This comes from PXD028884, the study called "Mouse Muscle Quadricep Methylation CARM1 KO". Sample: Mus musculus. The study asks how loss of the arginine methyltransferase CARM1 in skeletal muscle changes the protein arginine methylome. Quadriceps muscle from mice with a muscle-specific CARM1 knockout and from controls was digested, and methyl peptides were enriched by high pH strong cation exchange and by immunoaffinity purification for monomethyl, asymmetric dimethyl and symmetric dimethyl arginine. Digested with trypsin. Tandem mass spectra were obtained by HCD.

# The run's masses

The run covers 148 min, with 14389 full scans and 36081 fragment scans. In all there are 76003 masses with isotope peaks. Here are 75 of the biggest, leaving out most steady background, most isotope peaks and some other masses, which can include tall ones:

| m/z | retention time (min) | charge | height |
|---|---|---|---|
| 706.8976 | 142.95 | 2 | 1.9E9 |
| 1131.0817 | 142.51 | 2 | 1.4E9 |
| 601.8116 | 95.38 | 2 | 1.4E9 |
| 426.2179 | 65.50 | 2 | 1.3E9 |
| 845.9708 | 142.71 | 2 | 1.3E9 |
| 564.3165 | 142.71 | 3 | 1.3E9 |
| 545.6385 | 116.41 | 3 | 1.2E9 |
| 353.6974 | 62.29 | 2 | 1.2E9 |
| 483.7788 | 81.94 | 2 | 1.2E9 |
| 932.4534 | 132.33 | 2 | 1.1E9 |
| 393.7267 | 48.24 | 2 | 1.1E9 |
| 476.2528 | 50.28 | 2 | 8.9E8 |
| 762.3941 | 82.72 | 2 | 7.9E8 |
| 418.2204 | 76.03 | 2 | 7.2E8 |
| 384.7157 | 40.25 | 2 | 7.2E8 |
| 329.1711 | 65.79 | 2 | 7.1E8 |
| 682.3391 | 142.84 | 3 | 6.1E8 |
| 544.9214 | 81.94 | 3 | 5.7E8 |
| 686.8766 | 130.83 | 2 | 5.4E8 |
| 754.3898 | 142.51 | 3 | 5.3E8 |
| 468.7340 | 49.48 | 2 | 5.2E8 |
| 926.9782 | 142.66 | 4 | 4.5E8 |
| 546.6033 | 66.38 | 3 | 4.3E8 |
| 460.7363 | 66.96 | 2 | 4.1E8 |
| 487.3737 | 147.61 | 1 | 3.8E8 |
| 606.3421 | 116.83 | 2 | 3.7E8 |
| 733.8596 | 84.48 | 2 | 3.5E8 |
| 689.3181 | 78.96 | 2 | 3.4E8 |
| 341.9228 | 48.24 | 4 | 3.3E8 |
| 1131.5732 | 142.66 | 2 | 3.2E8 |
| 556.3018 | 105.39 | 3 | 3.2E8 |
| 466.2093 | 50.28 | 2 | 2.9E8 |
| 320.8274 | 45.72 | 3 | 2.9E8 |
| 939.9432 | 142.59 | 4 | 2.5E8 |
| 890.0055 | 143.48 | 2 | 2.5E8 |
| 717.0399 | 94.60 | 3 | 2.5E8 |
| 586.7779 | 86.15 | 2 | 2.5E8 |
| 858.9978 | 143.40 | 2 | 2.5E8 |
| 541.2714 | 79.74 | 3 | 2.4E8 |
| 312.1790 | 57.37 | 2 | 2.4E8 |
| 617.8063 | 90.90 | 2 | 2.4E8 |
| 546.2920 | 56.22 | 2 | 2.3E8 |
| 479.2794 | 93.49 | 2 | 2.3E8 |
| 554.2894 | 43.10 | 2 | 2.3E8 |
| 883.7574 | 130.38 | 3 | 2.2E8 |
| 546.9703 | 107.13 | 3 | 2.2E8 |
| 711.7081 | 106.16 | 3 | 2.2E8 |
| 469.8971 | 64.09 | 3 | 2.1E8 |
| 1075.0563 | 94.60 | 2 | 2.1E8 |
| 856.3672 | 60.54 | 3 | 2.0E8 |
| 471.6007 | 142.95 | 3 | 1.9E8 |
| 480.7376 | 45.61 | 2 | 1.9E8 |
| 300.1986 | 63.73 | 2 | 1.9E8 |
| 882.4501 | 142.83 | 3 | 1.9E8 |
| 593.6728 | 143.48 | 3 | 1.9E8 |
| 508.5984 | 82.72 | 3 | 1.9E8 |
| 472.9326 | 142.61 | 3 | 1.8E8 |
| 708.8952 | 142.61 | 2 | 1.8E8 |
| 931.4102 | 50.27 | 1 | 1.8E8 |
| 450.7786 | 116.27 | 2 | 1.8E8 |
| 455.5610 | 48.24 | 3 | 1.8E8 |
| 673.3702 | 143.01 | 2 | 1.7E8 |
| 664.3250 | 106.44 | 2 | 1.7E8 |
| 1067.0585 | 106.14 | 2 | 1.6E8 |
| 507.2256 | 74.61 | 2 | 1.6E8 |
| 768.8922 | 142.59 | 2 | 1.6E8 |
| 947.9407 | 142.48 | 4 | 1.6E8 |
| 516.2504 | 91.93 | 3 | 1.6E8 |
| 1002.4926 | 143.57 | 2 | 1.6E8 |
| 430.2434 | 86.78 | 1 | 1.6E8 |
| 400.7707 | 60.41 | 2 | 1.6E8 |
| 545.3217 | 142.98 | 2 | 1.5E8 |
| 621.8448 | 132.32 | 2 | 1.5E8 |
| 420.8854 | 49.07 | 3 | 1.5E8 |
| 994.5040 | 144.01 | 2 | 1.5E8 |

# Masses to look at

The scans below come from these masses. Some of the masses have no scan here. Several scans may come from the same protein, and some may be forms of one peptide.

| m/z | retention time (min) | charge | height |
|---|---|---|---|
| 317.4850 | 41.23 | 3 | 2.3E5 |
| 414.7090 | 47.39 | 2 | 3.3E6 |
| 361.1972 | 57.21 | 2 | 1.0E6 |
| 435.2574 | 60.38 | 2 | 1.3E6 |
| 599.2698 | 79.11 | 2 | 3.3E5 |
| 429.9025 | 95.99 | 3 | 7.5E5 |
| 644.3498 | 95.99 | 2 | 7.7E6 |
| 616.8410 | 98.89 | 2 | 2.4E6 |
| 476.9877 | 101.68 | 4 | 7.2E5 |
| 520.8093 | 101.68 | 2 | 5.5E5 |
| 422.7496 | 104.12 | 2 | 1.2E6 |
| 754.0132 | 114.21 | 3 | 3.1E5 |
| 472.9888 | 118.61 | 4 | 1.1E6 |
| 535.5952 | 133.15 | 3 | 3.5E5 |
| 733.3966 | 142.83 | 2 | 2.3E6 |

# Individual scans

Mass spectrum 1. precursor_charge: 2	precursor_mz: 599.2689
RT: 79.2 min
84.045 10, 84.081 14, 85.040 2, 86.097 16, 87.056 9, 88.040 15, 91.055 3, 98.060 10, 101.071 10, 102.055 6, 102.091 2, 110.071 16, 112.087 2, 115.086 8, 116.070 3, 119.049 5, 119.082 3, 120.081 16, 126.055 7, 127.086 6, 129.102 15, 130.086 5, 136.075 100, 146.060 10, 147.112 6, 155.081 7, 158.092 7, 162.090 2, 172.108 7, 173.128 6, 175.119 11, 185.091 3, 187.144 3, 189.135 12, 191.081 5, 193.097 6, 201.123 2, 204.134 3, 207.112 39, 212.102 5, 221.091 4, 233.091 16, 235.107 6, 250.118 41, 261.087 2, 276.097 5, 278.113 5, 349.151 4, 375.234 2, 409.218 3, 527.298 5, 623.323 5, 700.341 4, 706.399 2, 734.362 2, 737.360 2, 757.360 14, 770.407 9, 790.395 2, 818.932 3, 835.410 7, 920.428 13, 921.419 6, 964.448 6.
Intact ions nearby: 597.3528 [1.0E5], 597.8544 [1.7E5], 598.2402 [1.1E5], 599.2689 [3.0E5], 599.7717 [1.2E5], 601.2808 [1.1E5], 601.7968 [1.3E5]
Peak annotations: 189.135 [y1 +R(+14.02)]; 409.218 [y3 +GY]; 700.341 [y5 +YQ]; 757.360 [y6 +G]; 920.428 [y7 +Y]; 278.113 [b2 +NY]; 172.108 [y1-NH3]; 261.087 [b2-NH3]; 87.056 [a1]; 250.118 [a2]; 349.151 [internal GYQ]; 84.045 [Imm-Q-NH3]; 101.071 [Imm-Q]; 136.075 [Imm-Y]
Suggested sequence: NYYGYQGYR(+14.02)
Match probability: 70%
Lower-ranked matches: anything else 30%

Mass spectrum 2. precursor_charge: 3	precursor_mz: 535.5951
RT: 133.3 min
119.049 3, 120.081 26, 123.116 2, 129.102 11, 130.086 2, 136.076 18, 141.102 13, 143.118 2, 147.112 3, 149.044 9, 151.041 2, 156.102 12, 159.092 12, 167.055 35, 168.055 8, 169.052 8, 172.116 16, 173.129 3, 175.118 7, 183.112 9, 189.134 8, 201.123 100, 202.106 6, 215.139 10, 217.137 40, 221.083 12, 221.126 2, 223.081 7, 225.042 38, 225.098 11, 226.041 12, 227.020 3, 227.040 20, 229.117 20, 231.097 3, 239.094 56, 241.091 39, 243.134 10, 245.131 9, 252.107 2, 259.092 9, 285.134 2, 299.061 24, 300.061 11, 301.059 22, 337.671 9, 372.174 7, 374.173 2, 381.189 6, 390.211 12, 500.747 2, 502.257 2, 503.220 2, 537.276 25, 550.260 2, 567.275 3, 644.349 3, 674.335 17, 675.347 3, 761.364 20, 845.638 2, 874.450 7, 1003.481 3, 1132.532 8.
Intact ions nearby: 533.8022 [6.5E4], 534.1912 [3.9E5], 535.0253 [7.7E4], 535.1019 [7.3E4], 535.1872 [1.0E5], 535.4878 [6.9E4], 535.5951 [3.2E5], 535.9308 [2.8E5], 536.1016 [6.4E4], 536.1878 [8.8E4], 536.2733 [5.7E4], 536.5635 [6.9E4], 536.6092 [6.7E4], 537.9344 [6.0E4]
Peak annotations: 189.134 [y1 +R(+14.02)]; 390.211 [y3 +SN]; 537.276 [y4 +F]; 674.335 [y5 +H]; 337.671 [y5++]; 761.364 [y6 +S]; 381.189 [y6++]; 874.450 [y7 +L]; 1003.481 [y8 +E]; 502.257 [y8++]; 1132.532 [y9 +E]; 229.117 [b2 +DI]; 201.123 [a2]; 372.174 [internal IEE]; 374.173 [internal MIE]; 120.081 [Imm-F]
Suggested sequence: DIMIEELSHFSNR(+14.02)
Match probability: 85%
Lower-ranked matches: anything else 15%

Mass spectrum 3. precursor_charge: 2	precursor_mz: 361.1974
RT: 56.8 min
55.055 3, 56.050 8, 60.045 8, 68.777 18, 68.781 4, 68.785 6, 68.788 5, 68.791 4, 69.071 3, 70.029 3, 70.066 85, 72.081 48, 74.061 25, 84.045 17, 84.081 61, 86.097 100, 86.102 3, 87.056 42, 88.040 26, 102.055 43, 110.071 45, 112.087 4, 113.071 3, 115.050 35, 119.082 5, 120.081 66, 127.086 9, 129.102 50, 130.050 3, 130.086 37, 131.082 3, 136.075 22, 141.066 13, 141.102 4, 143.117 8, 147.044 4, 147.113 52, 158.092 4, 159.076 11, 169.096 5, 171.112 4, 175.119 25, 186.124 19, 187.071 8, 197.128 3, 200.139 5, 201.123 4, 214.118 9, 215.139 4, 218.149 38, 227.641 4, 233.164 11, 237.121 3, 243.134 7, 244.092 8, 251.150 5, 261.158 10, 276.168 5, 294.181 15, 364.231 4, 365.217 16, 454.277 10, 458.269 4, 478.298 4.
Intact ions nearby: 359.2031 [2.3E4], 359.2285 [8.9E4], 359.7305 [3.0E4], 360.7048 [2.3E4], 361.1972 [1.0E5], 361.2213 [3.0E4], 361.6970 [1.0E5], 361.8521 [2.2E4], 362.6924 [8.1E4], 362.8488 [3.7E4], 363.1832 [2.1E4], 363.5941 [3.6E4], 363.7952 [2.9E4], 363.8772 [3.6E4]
Peak annotations: 147.113 [y1 +K]; 218.149 [y2 +A]; 365.217 [y3 +F]; 478.298 [y4 +L]; 115.050 [b2 +GG]; 244.092 [b3 +E]; 129.102 [y1-H2O]; 130.086 [y1-NH3]; 200.139 [y2-H2O]; 201.123 [y2-NH3]; 87.056 [a2]; 84.045 [Imm-E-H2O]; 84.081 [Imm-K-NH3]; 86.097 [Imm-L/I]; 102.055 [Imm-E]; 120.081 [Imm-F]
Suggested sequence: GGELFAK
Match probability: 95%

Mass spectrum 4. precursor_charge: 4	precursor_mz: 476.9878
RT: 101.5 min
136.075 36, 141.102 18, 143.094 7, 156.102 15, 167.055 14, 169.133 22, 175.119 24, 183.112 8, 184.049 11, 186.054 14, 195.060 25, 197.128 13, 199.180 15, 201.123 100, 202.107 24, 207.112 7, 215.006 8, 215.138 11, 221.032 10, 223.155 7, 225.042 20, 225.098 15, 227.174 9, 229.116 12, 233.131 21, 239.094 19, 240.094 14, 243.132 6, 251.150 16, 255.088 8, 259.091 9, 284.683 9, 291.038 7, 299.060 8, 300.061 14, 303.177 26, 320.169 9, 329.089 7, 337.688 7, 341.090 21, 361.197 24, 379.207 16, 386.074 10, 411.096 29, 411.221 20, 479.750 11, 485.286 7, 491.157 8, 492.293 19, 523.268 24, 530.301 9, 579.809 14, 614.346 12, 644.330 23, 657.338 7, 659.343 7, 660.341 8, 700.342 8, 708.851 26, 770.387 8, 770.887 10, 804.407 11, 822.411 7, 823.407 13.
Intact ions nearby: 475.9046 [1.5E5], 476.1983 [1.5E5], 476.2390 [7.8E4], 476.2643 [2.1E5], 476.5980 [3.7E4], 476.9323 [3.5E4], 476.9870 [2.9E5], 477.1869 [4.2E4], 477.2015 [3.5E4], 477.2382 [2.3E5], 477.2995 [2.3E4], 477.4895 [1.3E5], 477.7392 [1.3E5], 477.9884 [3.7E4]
Peak annotations: 175.119 [y1 +R]; 303.177 [y3 +GA]; 337.688 [y6++ +SNR(+14.02)]; 411.221 [y7++ +F]; 479.750 [y8++ +H]; 320.169 [y8+++]; 523.268 [y9++ +S]; 579.809 [y10++ +L]; 644.330 [y11++ +E]; 708.851 [y12++ +E]; 229.116 [b2 +DI]; 657.338 [y6-NH3]; 804.407 [y7-NH3]; 700.342 [y12-NH3++]; 201.123 [a2]
Suggested sequence: DIM(+15.99)IEELSHFSNR(+14.02)GAR
Match probability: 85%
Lower-ranked matches: anything else 15%

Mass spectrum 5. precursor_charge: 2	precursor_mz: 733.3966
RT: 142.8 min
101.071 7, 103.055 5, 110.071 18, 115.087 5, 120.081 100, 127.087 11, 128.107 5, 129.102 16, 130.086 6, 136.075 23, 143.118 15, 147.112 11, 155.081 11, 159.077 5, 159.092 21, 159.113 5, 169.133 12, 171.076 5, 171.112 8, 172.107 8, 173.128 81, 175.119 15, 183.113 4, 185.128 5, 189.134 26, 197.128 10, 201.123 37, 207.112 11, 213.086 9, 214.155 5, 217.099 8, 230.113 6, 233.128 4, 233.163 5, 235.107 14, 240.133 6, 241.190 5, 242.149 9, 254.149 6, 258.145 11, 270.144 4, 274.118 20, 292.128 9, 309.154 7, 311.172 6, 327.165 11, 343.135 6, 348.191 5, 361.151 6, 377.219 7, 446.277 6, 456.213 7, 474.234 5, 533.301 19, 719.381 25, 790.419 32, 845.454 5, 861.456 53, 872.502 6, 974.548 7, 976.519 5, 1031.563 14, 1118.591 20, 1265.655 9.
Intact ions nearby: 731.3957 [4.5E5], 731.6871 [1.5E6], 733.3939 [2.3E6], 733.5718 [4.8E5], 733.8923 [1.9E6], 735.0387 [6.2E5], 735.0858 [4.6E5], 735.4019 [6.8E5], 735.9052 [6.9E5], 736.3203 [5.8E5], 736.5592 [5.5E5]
Peak annotations: 189.134 [y1 +R(+14.02)]; 533.301 [y5]; 719.381 [y6 +W]; 790.419 [y7 +A]; 861.456 [y8 +A]; 974.548 [y9 +I]; 1031.563 [y10 +G]; 1118.591 [y11 +S]; 1265.655 [y12 +F]; 201.123 [b2 +SI]; 348.191 [b3 +F]; 172.107 [y1-NH3]; 183.113 [b2-H2O]; 474.234 [b5-H2O]; 173.128 [a2]; 143.118 [internal GI-CO]; 171.112 [internal GI]; 185.128 [internal IA]; 207.112 [internal FS-CO]; 217.099 [internal FS-H2O]; 235.107 [internal FS]; 240.133 [internal SGI-H2O]; 242.149 [internal GIA]; 258.145 [internal SGI]; 274.118 [internal WS]; 292.128 [internal FSG]; 361.151 [internal WSS]; 120.081 [Imm-F]; 159.092 [Imm-W]
Suggested sequence: SIFSGIAAWSSVAR(+14.02)
Match probability: 90%

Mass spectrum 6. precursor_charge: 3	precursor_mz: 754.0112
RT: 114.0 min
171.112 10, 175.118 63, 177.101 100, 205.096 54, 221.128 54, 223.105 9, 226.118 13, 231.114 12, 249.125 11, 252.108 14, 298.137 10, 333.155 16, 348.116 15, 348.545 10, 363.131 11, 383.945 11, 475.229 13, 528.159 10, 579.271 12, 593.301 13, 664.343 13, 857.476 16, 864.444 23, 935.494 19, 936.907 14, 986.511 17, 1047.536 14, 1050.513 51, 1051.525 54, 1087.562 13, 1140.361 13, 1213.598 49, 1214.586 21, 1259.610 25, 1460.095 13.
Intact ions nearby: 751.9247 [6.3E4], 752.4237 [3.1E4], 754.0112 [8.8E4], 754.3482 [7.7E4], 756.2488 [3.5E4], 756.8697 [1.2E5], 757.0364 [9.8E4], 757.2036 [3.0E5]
Peak annotations: 175.118 [y1 +R]; 593.301 [y5]; 664.343 [y6 +A]; 864.444 [y8 +TV]; 1050.513 [y10 +GE]; 1213.598 [y11 +Y]; 205.096 [b2 +GF]; 333.155 [b4 +AG]; 475.229 [y4-NH3]; 177.101 [a2]; 171.112 [internal VA]; 252.108 [internal GGH]; 1051.525 [y10 isotope]
Suggested sequence: GFAGVC(+57.02)GFGGHYGETVATGPYR
Match probability: 90%

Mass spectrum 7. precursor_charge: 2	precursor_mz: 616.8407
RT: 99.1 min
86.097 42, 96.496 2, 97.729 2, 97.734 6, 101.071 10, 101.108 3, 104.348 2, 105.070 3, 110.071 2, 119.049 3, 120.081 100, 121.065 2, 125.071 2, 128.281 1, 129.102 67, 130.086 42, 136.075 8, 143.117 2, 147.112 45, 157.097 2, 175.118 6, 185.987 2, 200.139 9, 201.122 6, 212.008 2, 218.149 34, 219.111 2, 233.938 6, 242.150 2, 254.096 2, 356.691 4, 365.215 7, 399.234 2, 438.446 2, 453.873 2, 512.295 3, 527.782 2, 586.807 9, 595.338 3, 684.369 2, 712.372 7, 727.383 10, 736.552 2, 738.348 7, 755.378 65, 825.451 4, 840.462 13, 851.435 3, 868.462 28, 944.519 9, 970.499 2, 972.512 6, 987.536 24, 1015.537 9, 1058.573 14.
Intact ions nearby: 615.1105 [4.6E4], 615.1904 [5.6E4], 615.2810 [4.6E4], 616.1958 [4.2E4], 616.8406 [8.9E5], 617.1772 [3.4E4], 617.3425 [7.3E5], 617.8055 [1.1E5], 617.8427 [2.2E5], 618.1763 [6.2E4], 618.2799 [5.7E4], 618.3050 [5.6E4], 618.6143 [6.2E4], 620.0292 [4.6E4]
Against scan 3, the neutral mass is about 511.29 Da heavier. The peaks in common include that scan's y1, y2 and y3. Moved by the same mass: that scan's b3 to 755.378 (b7 here).
Peak annotations: 147.112 [y1 +K]; 218.149 [y2 +A]; 365.215 [y3 +F]; 512.295 [b4]; 755.378 [b7 +GGE]; 868.462 [b8 +L]; 1015.537 [b9 +F]; 129.102 [y1-H2O]; 130.086 [y1-NH3]; 200.139 [y2-H2O]; 201.122 [y2-NH3]; 738.348 [b7-NH3]; 851.435 [b8-NH3]; 143.117 [a1]; 727.383 [a7]; 840.462 [a8]; 987.536 [a9]; 219.111 [internal FA]; 86.097 [Imm-L/I]; 101.071 [Imm-Q]; 101.108 [Imm-K]; 120.081 [Imm-F]
Suggested sequence: (+57.02)-LQGRGGELFAK
Match probability: 65%
Lower-ranked matches: LQGRGGE(+57.02)LFAK 10%; anything else 25%

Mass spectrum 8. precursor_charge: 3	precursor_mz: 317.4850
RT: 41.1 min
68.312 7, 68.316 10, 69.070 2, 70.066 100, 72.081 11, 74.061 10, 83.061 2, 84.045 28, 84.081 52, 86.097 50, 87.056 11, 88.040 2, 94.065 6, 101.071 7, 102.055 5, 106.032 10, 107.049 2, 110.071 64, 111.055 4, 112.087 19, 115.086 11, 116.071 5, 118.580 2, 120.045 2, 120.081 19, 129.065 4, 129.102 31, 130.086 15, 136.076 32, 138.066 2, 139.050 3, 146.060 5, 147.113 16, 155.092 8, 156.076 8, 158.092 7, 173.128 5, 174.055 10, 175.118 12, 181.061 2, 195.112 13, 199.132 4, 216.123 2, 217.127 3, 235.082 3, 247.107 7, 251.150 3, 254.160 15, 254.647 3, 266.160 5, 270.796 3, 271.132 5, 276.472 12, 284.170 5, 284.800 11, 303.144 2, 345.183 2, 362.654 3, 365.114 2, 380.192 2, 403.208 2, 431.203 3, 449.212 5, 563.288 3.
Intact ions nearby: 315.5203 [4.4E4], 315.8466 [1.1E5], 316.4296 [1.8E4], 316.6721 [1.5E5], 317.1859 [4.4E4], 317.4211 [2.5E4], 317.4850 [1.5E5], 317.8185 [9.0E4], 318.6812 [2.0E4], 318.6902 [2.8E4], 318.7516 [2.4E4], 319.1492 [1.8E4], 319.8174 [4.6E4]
Peak annotations: 147.113 [y1 +K]; 74.061 [y1++]; 284.170 [y2 +H]; 199.132 [y3++ +L]; 345.183 [y5++ +YE]; 129.102 [y1-H2O]; 130.086 [y1-NH3]; 266.160 [y2-H2O]; 254.647 [y4-H2O++]; 87.056 [a1]; 380.192 [internal ELH]; 84.045 [Imm-E-H2O]; 84.081 [Imm-K-NH3]; 86.097 [Imm-L/I]; 102.055 [Imm-E]; 110.071 [Imm-H]; 136.076 [Imm-Y]
Suggested sequence: NM(+15.99)YELHK
Match probability: 95%

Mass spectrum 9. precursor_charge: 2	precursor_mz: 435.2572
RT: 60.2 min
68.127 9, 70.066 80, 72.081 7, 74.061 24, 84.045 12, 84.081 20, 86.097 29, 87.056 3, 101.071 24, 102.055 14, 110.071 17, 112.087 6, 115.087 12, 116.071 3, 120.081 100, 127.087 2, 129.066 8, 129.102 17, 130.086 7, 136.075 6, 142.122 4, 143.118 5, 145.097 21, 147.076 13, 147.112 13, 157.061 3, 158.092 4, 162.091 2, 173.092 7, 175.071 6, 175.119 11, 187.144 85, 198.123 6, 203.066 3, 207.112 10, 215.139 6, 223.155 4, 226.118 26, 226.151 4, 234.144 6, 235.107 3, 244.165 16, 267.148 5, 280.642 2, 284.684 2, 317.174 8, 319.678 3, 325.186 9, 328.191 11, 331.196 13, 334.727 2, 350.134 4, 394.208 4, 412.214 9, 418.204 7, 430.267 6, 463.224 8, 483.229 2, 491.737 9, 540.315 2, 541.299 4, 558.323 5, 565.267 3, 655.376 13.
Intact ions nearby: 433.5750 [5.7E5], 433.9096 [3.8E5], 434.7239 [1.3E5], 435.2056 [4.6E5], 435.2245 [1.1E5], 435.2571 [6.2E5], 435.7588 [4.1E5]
Peak annotations: 147.112 [y1 +K]; 244.165 [y2 +P]; 331.196 [y3 +S]; 430.267 [y4 +V]; 558.323 [y5 +Q]; 655.376 [y6 +P]; 328.191 [y6++]; 215.139 [b2 +TL]; 129.102 [y1-H2O]; 130.086 [y1-NH3]; 540.315 [y5-H2O]; 541.299 [y5-NH3]; 319.678 [y6-NH3++]; 74.061 [a1]; 187.144 [a2]; 198.123 [internal PQ-CO]; 226.118 [internal PQ]; 325.186 [internal PQV]; 70.066 [Imm-P]; 72.081 [Imm-V]; 84.045 [Imm-Q-NH3]; 84.081 [Imm-K-NH3]; 86.097 [Imm-L/I]; 101.071 [Imm-Q]
Suggested sequence: TLPQVSPK
Match probability: 99%

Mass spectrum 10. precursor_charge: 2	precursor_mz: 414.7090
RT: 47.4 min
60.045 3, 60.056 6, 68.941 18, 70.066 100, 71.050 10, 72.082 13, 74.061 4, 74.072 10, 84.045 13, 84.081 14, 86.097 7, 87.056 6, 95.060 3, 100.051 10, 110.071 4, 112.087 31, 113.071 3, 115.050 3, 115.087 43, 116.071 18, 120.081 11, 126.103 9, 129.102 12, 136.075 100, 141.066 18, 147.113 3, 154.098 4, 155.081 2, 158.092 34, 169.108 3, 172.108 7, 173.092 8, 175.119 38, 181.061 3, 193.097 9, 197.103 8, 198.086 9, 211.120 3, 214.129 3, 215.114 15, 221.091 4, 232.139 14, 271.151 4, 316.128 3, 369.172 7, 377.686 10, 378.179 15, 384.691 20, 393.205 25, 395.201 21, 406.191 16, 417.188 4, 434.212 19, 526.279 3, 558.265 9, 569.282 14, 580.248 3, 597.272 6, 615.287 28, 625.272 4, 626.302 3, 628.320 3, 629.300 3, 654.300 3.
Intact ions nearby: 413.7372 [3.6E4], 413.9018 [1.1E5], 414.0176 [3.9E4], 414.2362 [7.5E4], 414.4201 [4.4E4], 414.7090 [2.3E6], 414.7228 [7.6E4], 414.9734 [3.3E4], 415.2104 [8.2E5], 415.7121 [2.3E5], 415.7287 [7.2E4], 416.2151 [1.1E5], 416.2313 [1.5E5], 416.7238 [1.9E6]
Peak annotations: 175.119 [y1 +R]; 232.139 [y2 +G]; 395.201 [y3 +Y]; 558.265 [y4 +Y]; 115.050 [b2 +GG]; 271.151 [b3 +R]; 434.212 [b4 +Y]; 597.272 [b5 +Y]; 654.300 [b6 +G]; 158.092 [y1-NH3]; 214.129 [y2-H2O]; 215.114 [y2-NH3]; 378.179 [y3-NH3]; 377.686 [y6-NH3++]; 417.188 [b4-NH3]; 580.248 [b5-NH3]; 87.056 [a2]; 569.282 [a5]; 626.302 [a6]; 406.191 [precursor-NH3++]; 112.087 [Imm-R-NH3]; 136.075 [Imm-Y]
Suggested sequence: GGRYYGR
Match probability: 98%

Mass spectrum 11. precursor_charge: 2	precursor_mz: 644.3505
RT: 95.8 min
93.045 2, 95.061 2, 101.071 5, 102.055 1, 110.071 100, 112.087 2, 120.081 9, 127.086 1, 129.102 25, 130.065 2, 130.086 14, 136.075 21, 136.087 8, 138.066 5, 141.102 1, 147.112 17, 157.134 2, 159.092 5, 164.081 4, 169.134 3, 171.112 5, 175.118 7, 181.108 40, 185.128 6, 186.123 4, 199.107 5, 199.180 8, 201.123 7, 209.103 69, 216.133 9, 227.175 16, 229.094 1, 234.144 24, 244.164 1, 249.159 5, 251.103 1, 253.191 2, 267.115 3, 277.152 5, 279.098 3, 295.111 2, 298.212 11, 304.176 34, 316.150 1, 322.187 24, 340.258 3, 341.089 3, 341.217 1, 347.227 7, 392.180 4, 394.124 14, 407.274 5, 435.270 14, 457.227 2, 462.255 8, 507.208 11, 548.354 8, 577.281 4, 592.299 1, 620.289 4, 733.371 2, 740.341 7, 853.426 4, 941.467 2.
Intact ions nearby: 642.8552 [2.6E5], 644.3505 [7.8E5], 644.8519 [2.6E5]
Peak annotations: 147.112 [y1 +K]; 234.144 [y2 +S]; 347.227 [y3 +L]; 462.255 [y4 +D]; 577.281 [y5 +D]; 740.341 [y6 +Y]; 853.426 [y7 +I]; 209.103 [b2 +HA]; 322.187 [b3 +L]; 435.270 [b4 +I]; 548.354 [b5 +I]; 941.467 [b8 +YDD]; 129.102 [y1-H2O]; 130.086 [y1-NH3]; 216.133 [y2-H2O]; 304.176 [b3-H2O]; 181.108 [a2]; 407.274 [a4]; 157.134 [internal AL-CO]; 185.128 [internal AL]; 199.180 [internal LI-CO]; 201.123 [internal LS]; 227.175 [internal LI]; 249.159 [internal IY-CO]; 251.103 [internal YD-CO]; 277.152 [internal IY]; 279.098 [internal YD]; 298.212 [internal ALI]; 316.150 [internal DLS]; 340.258 [internal LII]; 392.180 [internal IYD]; 394.124 [internal YDD]; 507.208 [internal IYDD]; 110.071 [Imm-H]; 136.075 [Imm-Y]
Suggested sequence: HALIIYDDLSK
Match probability: 99%

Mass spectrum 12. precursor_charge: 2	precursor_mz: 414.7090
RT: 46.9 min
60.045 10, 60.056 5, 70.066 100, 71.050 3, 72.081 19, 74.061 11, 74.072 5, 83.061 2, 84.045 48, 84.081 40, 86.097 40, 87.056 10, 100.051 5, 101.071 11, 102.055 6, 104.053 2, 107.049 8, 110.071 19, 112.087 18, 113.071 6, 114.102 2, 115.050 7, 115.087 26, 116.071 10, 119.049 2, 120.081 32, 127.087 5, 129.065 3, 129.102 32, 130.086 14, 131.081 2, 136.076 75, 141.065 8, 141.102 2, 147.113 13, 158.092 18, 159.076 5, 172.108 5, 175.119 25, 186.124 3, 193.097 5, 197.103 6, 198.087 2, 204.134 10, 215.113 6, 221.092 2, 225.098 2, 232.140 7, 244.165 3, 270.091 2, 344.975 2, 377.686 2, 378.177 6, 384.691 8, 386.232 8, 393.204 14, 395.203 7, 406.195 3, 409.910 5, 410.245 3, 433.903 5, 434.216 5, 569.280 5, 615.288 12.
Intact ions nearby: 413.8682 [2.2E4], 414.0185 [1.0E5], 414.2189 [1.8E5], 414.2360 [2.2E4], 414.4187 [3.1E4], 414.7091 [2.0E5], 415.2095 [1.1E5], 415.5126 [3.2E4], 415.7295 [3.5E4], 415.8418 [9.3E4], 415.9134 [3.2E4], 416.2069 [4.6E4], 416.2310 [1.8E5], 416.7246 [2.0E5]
The same precursor as scan 10. The peaks in common include that scan's b2, b4, y1, y2 and y3.
Peak annotations: 175.119 [y1 +R]; 232.140 [y2 +G]; 395.203 [y3 +Y]; 115.050 [b2 +GG]; 434.216 [b4 +RY]; 158.092 [y1-NH3]; 215.113 [y2-NH3]; 378.177 [y3-NH3]; 377.686 [y6-NH3++]; 87.056 [a2]; 406.195 [precursor-NH3++]; 112.087 [Imm-R-NH3]; 136.076 [Imm-Y]
Suggested sequence: GGRYYGR
Match probability: 80%
Lower-ranked matches: anything else 20%

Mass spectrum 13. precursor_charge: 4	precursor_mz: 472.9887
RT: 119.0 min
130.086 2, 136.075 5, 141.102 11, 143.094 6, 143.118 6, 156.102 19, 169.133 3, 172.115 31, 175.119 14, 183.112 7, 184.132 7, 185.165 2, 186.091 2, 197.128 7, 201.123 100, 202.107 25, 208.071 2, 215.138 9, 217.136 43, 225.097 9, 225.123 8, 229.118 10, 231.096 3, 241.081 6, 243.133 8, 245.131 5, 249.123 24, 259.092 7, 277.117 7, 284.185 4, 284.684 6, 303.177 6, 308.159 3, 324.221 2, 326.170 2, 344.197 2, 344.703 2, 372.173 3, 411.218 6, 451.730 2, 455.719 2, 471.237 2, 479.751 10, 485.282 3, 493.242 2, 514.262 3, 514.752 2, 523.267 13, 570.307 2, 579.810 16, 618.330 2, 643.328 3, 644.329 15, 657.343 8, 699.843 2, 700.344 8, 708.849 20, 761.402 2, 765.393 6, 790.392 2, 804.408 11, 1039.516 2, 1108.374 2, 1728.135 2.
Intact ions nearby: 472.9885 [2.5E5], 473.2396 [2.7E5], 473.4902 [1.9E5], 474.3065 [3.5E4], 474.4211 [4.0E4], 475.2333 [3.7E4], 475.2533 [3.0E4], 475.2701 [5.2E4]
Compared with scan 4, this peptide measures about 16.00 Da lighter. Recurring here: that scan's y1, y3, y7++, y8++, y9++, y10++, y11++ and y12++.
Peak annotations: 175.119 [y1 +R]; 303.177 [y3 +GA]; 411.218 [y7++]; 479.751 [y8++ +H]; 523.267 [y9++ +S]; 579.810 [y10++ +L]; 644.329 [y11++ +E]; 708.849 [y12++ +E]; 765.393 [y13++ +I]; 229.118 [b2 +DI]; 570.307 [y5-NH3]; 657.343 [y6-NH3]; 804.408 [y7-NH3]; 471.237 [y8-NH3++]; 514.262 [y9-H2O++]; 514.752 [y9-NH3++]; 699.843 [y12-H2O++]; 700.344 [y12-NH3++]; 201.123 [a2]; 215.138 [internal IE-CO]; 217.136 [internal IM-CO]; 225.097 [internal SH]; 225.123 [internal IE-H2O]; 231.096 [internal EE-CO]; 241.081 [internal EE-H2O]; 243.133 [internal IE]; 245.131 [internal IM]; 259.092 [internal EE]; 372.173 [internal IEE]
Suggested sequence: DIMIEELSHFSNR(+14.02)GAR
Match probability: 85%
Lower-ranked matches: anything else 15%

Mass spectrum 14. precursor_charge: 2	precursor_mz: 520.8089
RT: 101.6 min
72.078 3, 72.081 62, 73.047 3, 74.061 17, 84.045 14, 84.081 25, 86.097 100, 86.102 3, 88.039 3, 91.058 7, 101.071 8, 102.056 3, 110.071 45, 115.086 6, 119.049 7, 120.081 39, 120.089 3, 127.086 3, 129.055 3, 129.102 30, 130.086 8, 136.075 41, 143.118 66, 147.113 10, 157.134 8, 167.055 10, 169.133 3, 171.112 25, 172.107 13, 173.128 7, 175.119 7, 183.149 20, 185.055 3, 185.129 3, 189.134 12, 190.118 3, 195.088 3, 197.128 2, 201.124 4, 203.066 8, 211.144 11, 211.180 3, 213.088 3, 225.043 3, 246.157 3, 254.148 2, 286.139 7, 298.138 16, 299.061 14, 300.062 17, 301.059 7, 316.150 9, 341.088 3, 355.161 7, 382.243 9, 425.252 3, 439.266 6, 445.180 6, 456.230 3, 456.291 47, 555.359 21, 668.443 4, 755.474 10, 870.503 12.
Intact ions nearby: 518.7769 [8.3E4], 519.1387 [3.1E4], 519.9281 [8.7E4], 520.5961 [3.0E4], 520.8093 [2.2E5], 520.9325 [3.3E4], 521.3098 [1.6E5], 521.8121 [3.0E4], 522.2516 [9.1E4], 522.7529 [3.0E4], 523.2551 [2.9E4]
Peak annotations: 189.134 [y1 +R(+14.02)]; 246.157 [y2 +G]; 456.291 [y4 +PI]; 555.359 [y5 +V]; 668.443 [y6 +L]; 755.474 [y7 +S]; 870.503 [y8 +D]; 171.112 [b2 +AV]; 286.139 [b3 +D]; 172.107 [y1-NH3]; 439.266 [y4-NH3]; 355.161 [b4-H2O]; 143.118 [a2]; 169.133 [internal VP-CO]; 173.128 [internal SL-CO]; 183.149 [internal PI-CO]; 185.055 [internal DS-H2O]; 197.128 [internal VP]; 201.124 [internal SL]; 203.066 [internal DS]; 211.144 [internal PI]; 298.138 [internal DSL-H2O]; 316.150 [internal DSL]; 72.081 [Imm-V]; 86.097 [Imm-L/I]; 88.039 [Imm-D]
Suggested sequence: AVDSLVPIGR(+14.02)
Match probability: 90%

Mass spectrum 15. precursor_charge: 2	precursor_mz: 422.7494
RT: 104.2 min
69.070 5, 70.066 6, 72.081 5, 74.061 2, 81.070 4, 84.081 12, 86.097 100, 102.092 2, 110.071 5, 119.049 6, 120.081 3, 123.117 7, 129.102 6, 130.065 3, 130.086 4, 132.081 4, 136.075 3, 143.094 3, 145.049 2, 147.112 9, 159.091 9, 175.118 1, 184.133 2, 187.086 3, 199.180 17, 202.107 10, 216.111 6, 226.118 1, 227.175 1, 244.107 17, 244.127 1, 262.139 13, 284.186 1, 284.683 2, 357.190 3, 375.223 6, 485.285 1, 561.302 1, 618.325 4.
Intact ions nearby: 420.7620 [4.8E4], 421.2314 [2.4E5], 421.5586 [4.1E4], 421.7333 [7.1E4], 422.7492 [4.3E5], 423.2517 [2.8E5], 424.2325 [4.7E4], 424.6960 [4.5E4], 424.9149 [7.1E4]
Peak annotations: 147.112 [y1 +K]; 262.139 [y2 +D]; 375.223 [y3 +L]; 357.190 [b3 +WLG]; 129.102 [y1-H2O]; 130.086 [y1-NH3]; 244.127 [y2-H2O]; 199.180 [internal IL-CO]; 227.175 [internal IL]; 84.081 [Imm-K-NH3]; 86.097 [Imm-L/I]; 159.091 [Imm-W]
Suggested sequence: WLGILDK
Match probability: 85%
Lower-ranked matches: anything else 15%

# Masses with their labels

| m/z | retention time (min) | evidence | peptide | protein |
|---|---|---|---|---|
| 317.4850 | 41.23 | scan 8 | NM(+15.99)YELHK | Eif3f |
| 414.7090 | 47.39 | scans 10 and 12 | GGRYYGR | FAM120A |
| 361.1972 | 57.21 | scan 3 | GGELFAK | Synpo2l |
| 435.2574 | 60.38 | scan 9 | TLPQVSPK | Synpo2l |
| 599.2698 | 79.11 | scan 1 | NYYGYQGYR(+14.02) (uncertain) | Hnrnpul2, if the peptide is right |
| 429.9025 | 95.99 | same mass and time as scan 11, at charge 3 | HALIIYDDLSK | Atp5f1a |
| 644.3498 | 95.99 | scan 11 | HALIIYDDLSK | Atp5f1a |
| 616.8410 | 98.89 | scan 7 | (+57.02)-LQGRGGELFAK (uncertain) | Synpo2l, if the peptide is right |
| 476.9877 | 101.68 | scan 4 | DIM(+15.99)IEELSHFSNR(+14.02)GAR | Myoz2 |
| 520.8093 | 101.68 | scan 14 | AVDSLVPIGR(+14.02) | Atp5f1a |
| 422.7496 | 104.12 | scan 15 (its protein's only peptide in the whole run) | WLGILDK | Dnah17 (rests on one peptide) |
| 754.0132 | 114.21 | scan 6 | GFAGVC(+57.02)GFGGHYGETVATGPYR | FAM120A |
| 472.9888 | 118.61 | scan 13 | DIMIEELSHFSNR(+14.02)GAR | Myoz2 |
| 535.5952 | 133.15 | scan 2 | DIMIEELSHFSNR(+14.02) | Myoz2 |
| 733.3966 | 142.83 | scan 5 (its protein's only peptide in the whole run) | SIFSGIAAWSSVAR(+14.02) | Mtdh (rests on one peptide) |

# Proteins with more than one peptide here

- Scans 2, 4 and 13: 2 peptides of Myozenin-2 (Myoz2, Q9JJW5). These scans cover residues 41-56 of its 264 residues.
- Scans 3 and 9: 2 peptides of Synaptopodin 2-like protein (Synpo2l, Q8BWB1). These scans cover residues 694-701 and 755-761 of its 975 residues. Scan 7 may belong here too.
- Scans 6 and 10: 2 peptides of Constitutive coactivator of PPAR-gamma-like protein 1 (FAM120A, Q6A0A9). These scans cover residues 885-906 and 998-1004 of its 1112 residues. Scan 12 may belong here too.
- Scans 11 and 14: 2 peptides of ATP synthase F(1) complex subunit alpha, mitochondrial (Atp5f1a, Q03265). These scans cover residues 195-204 and 306-316 of its 553 residues.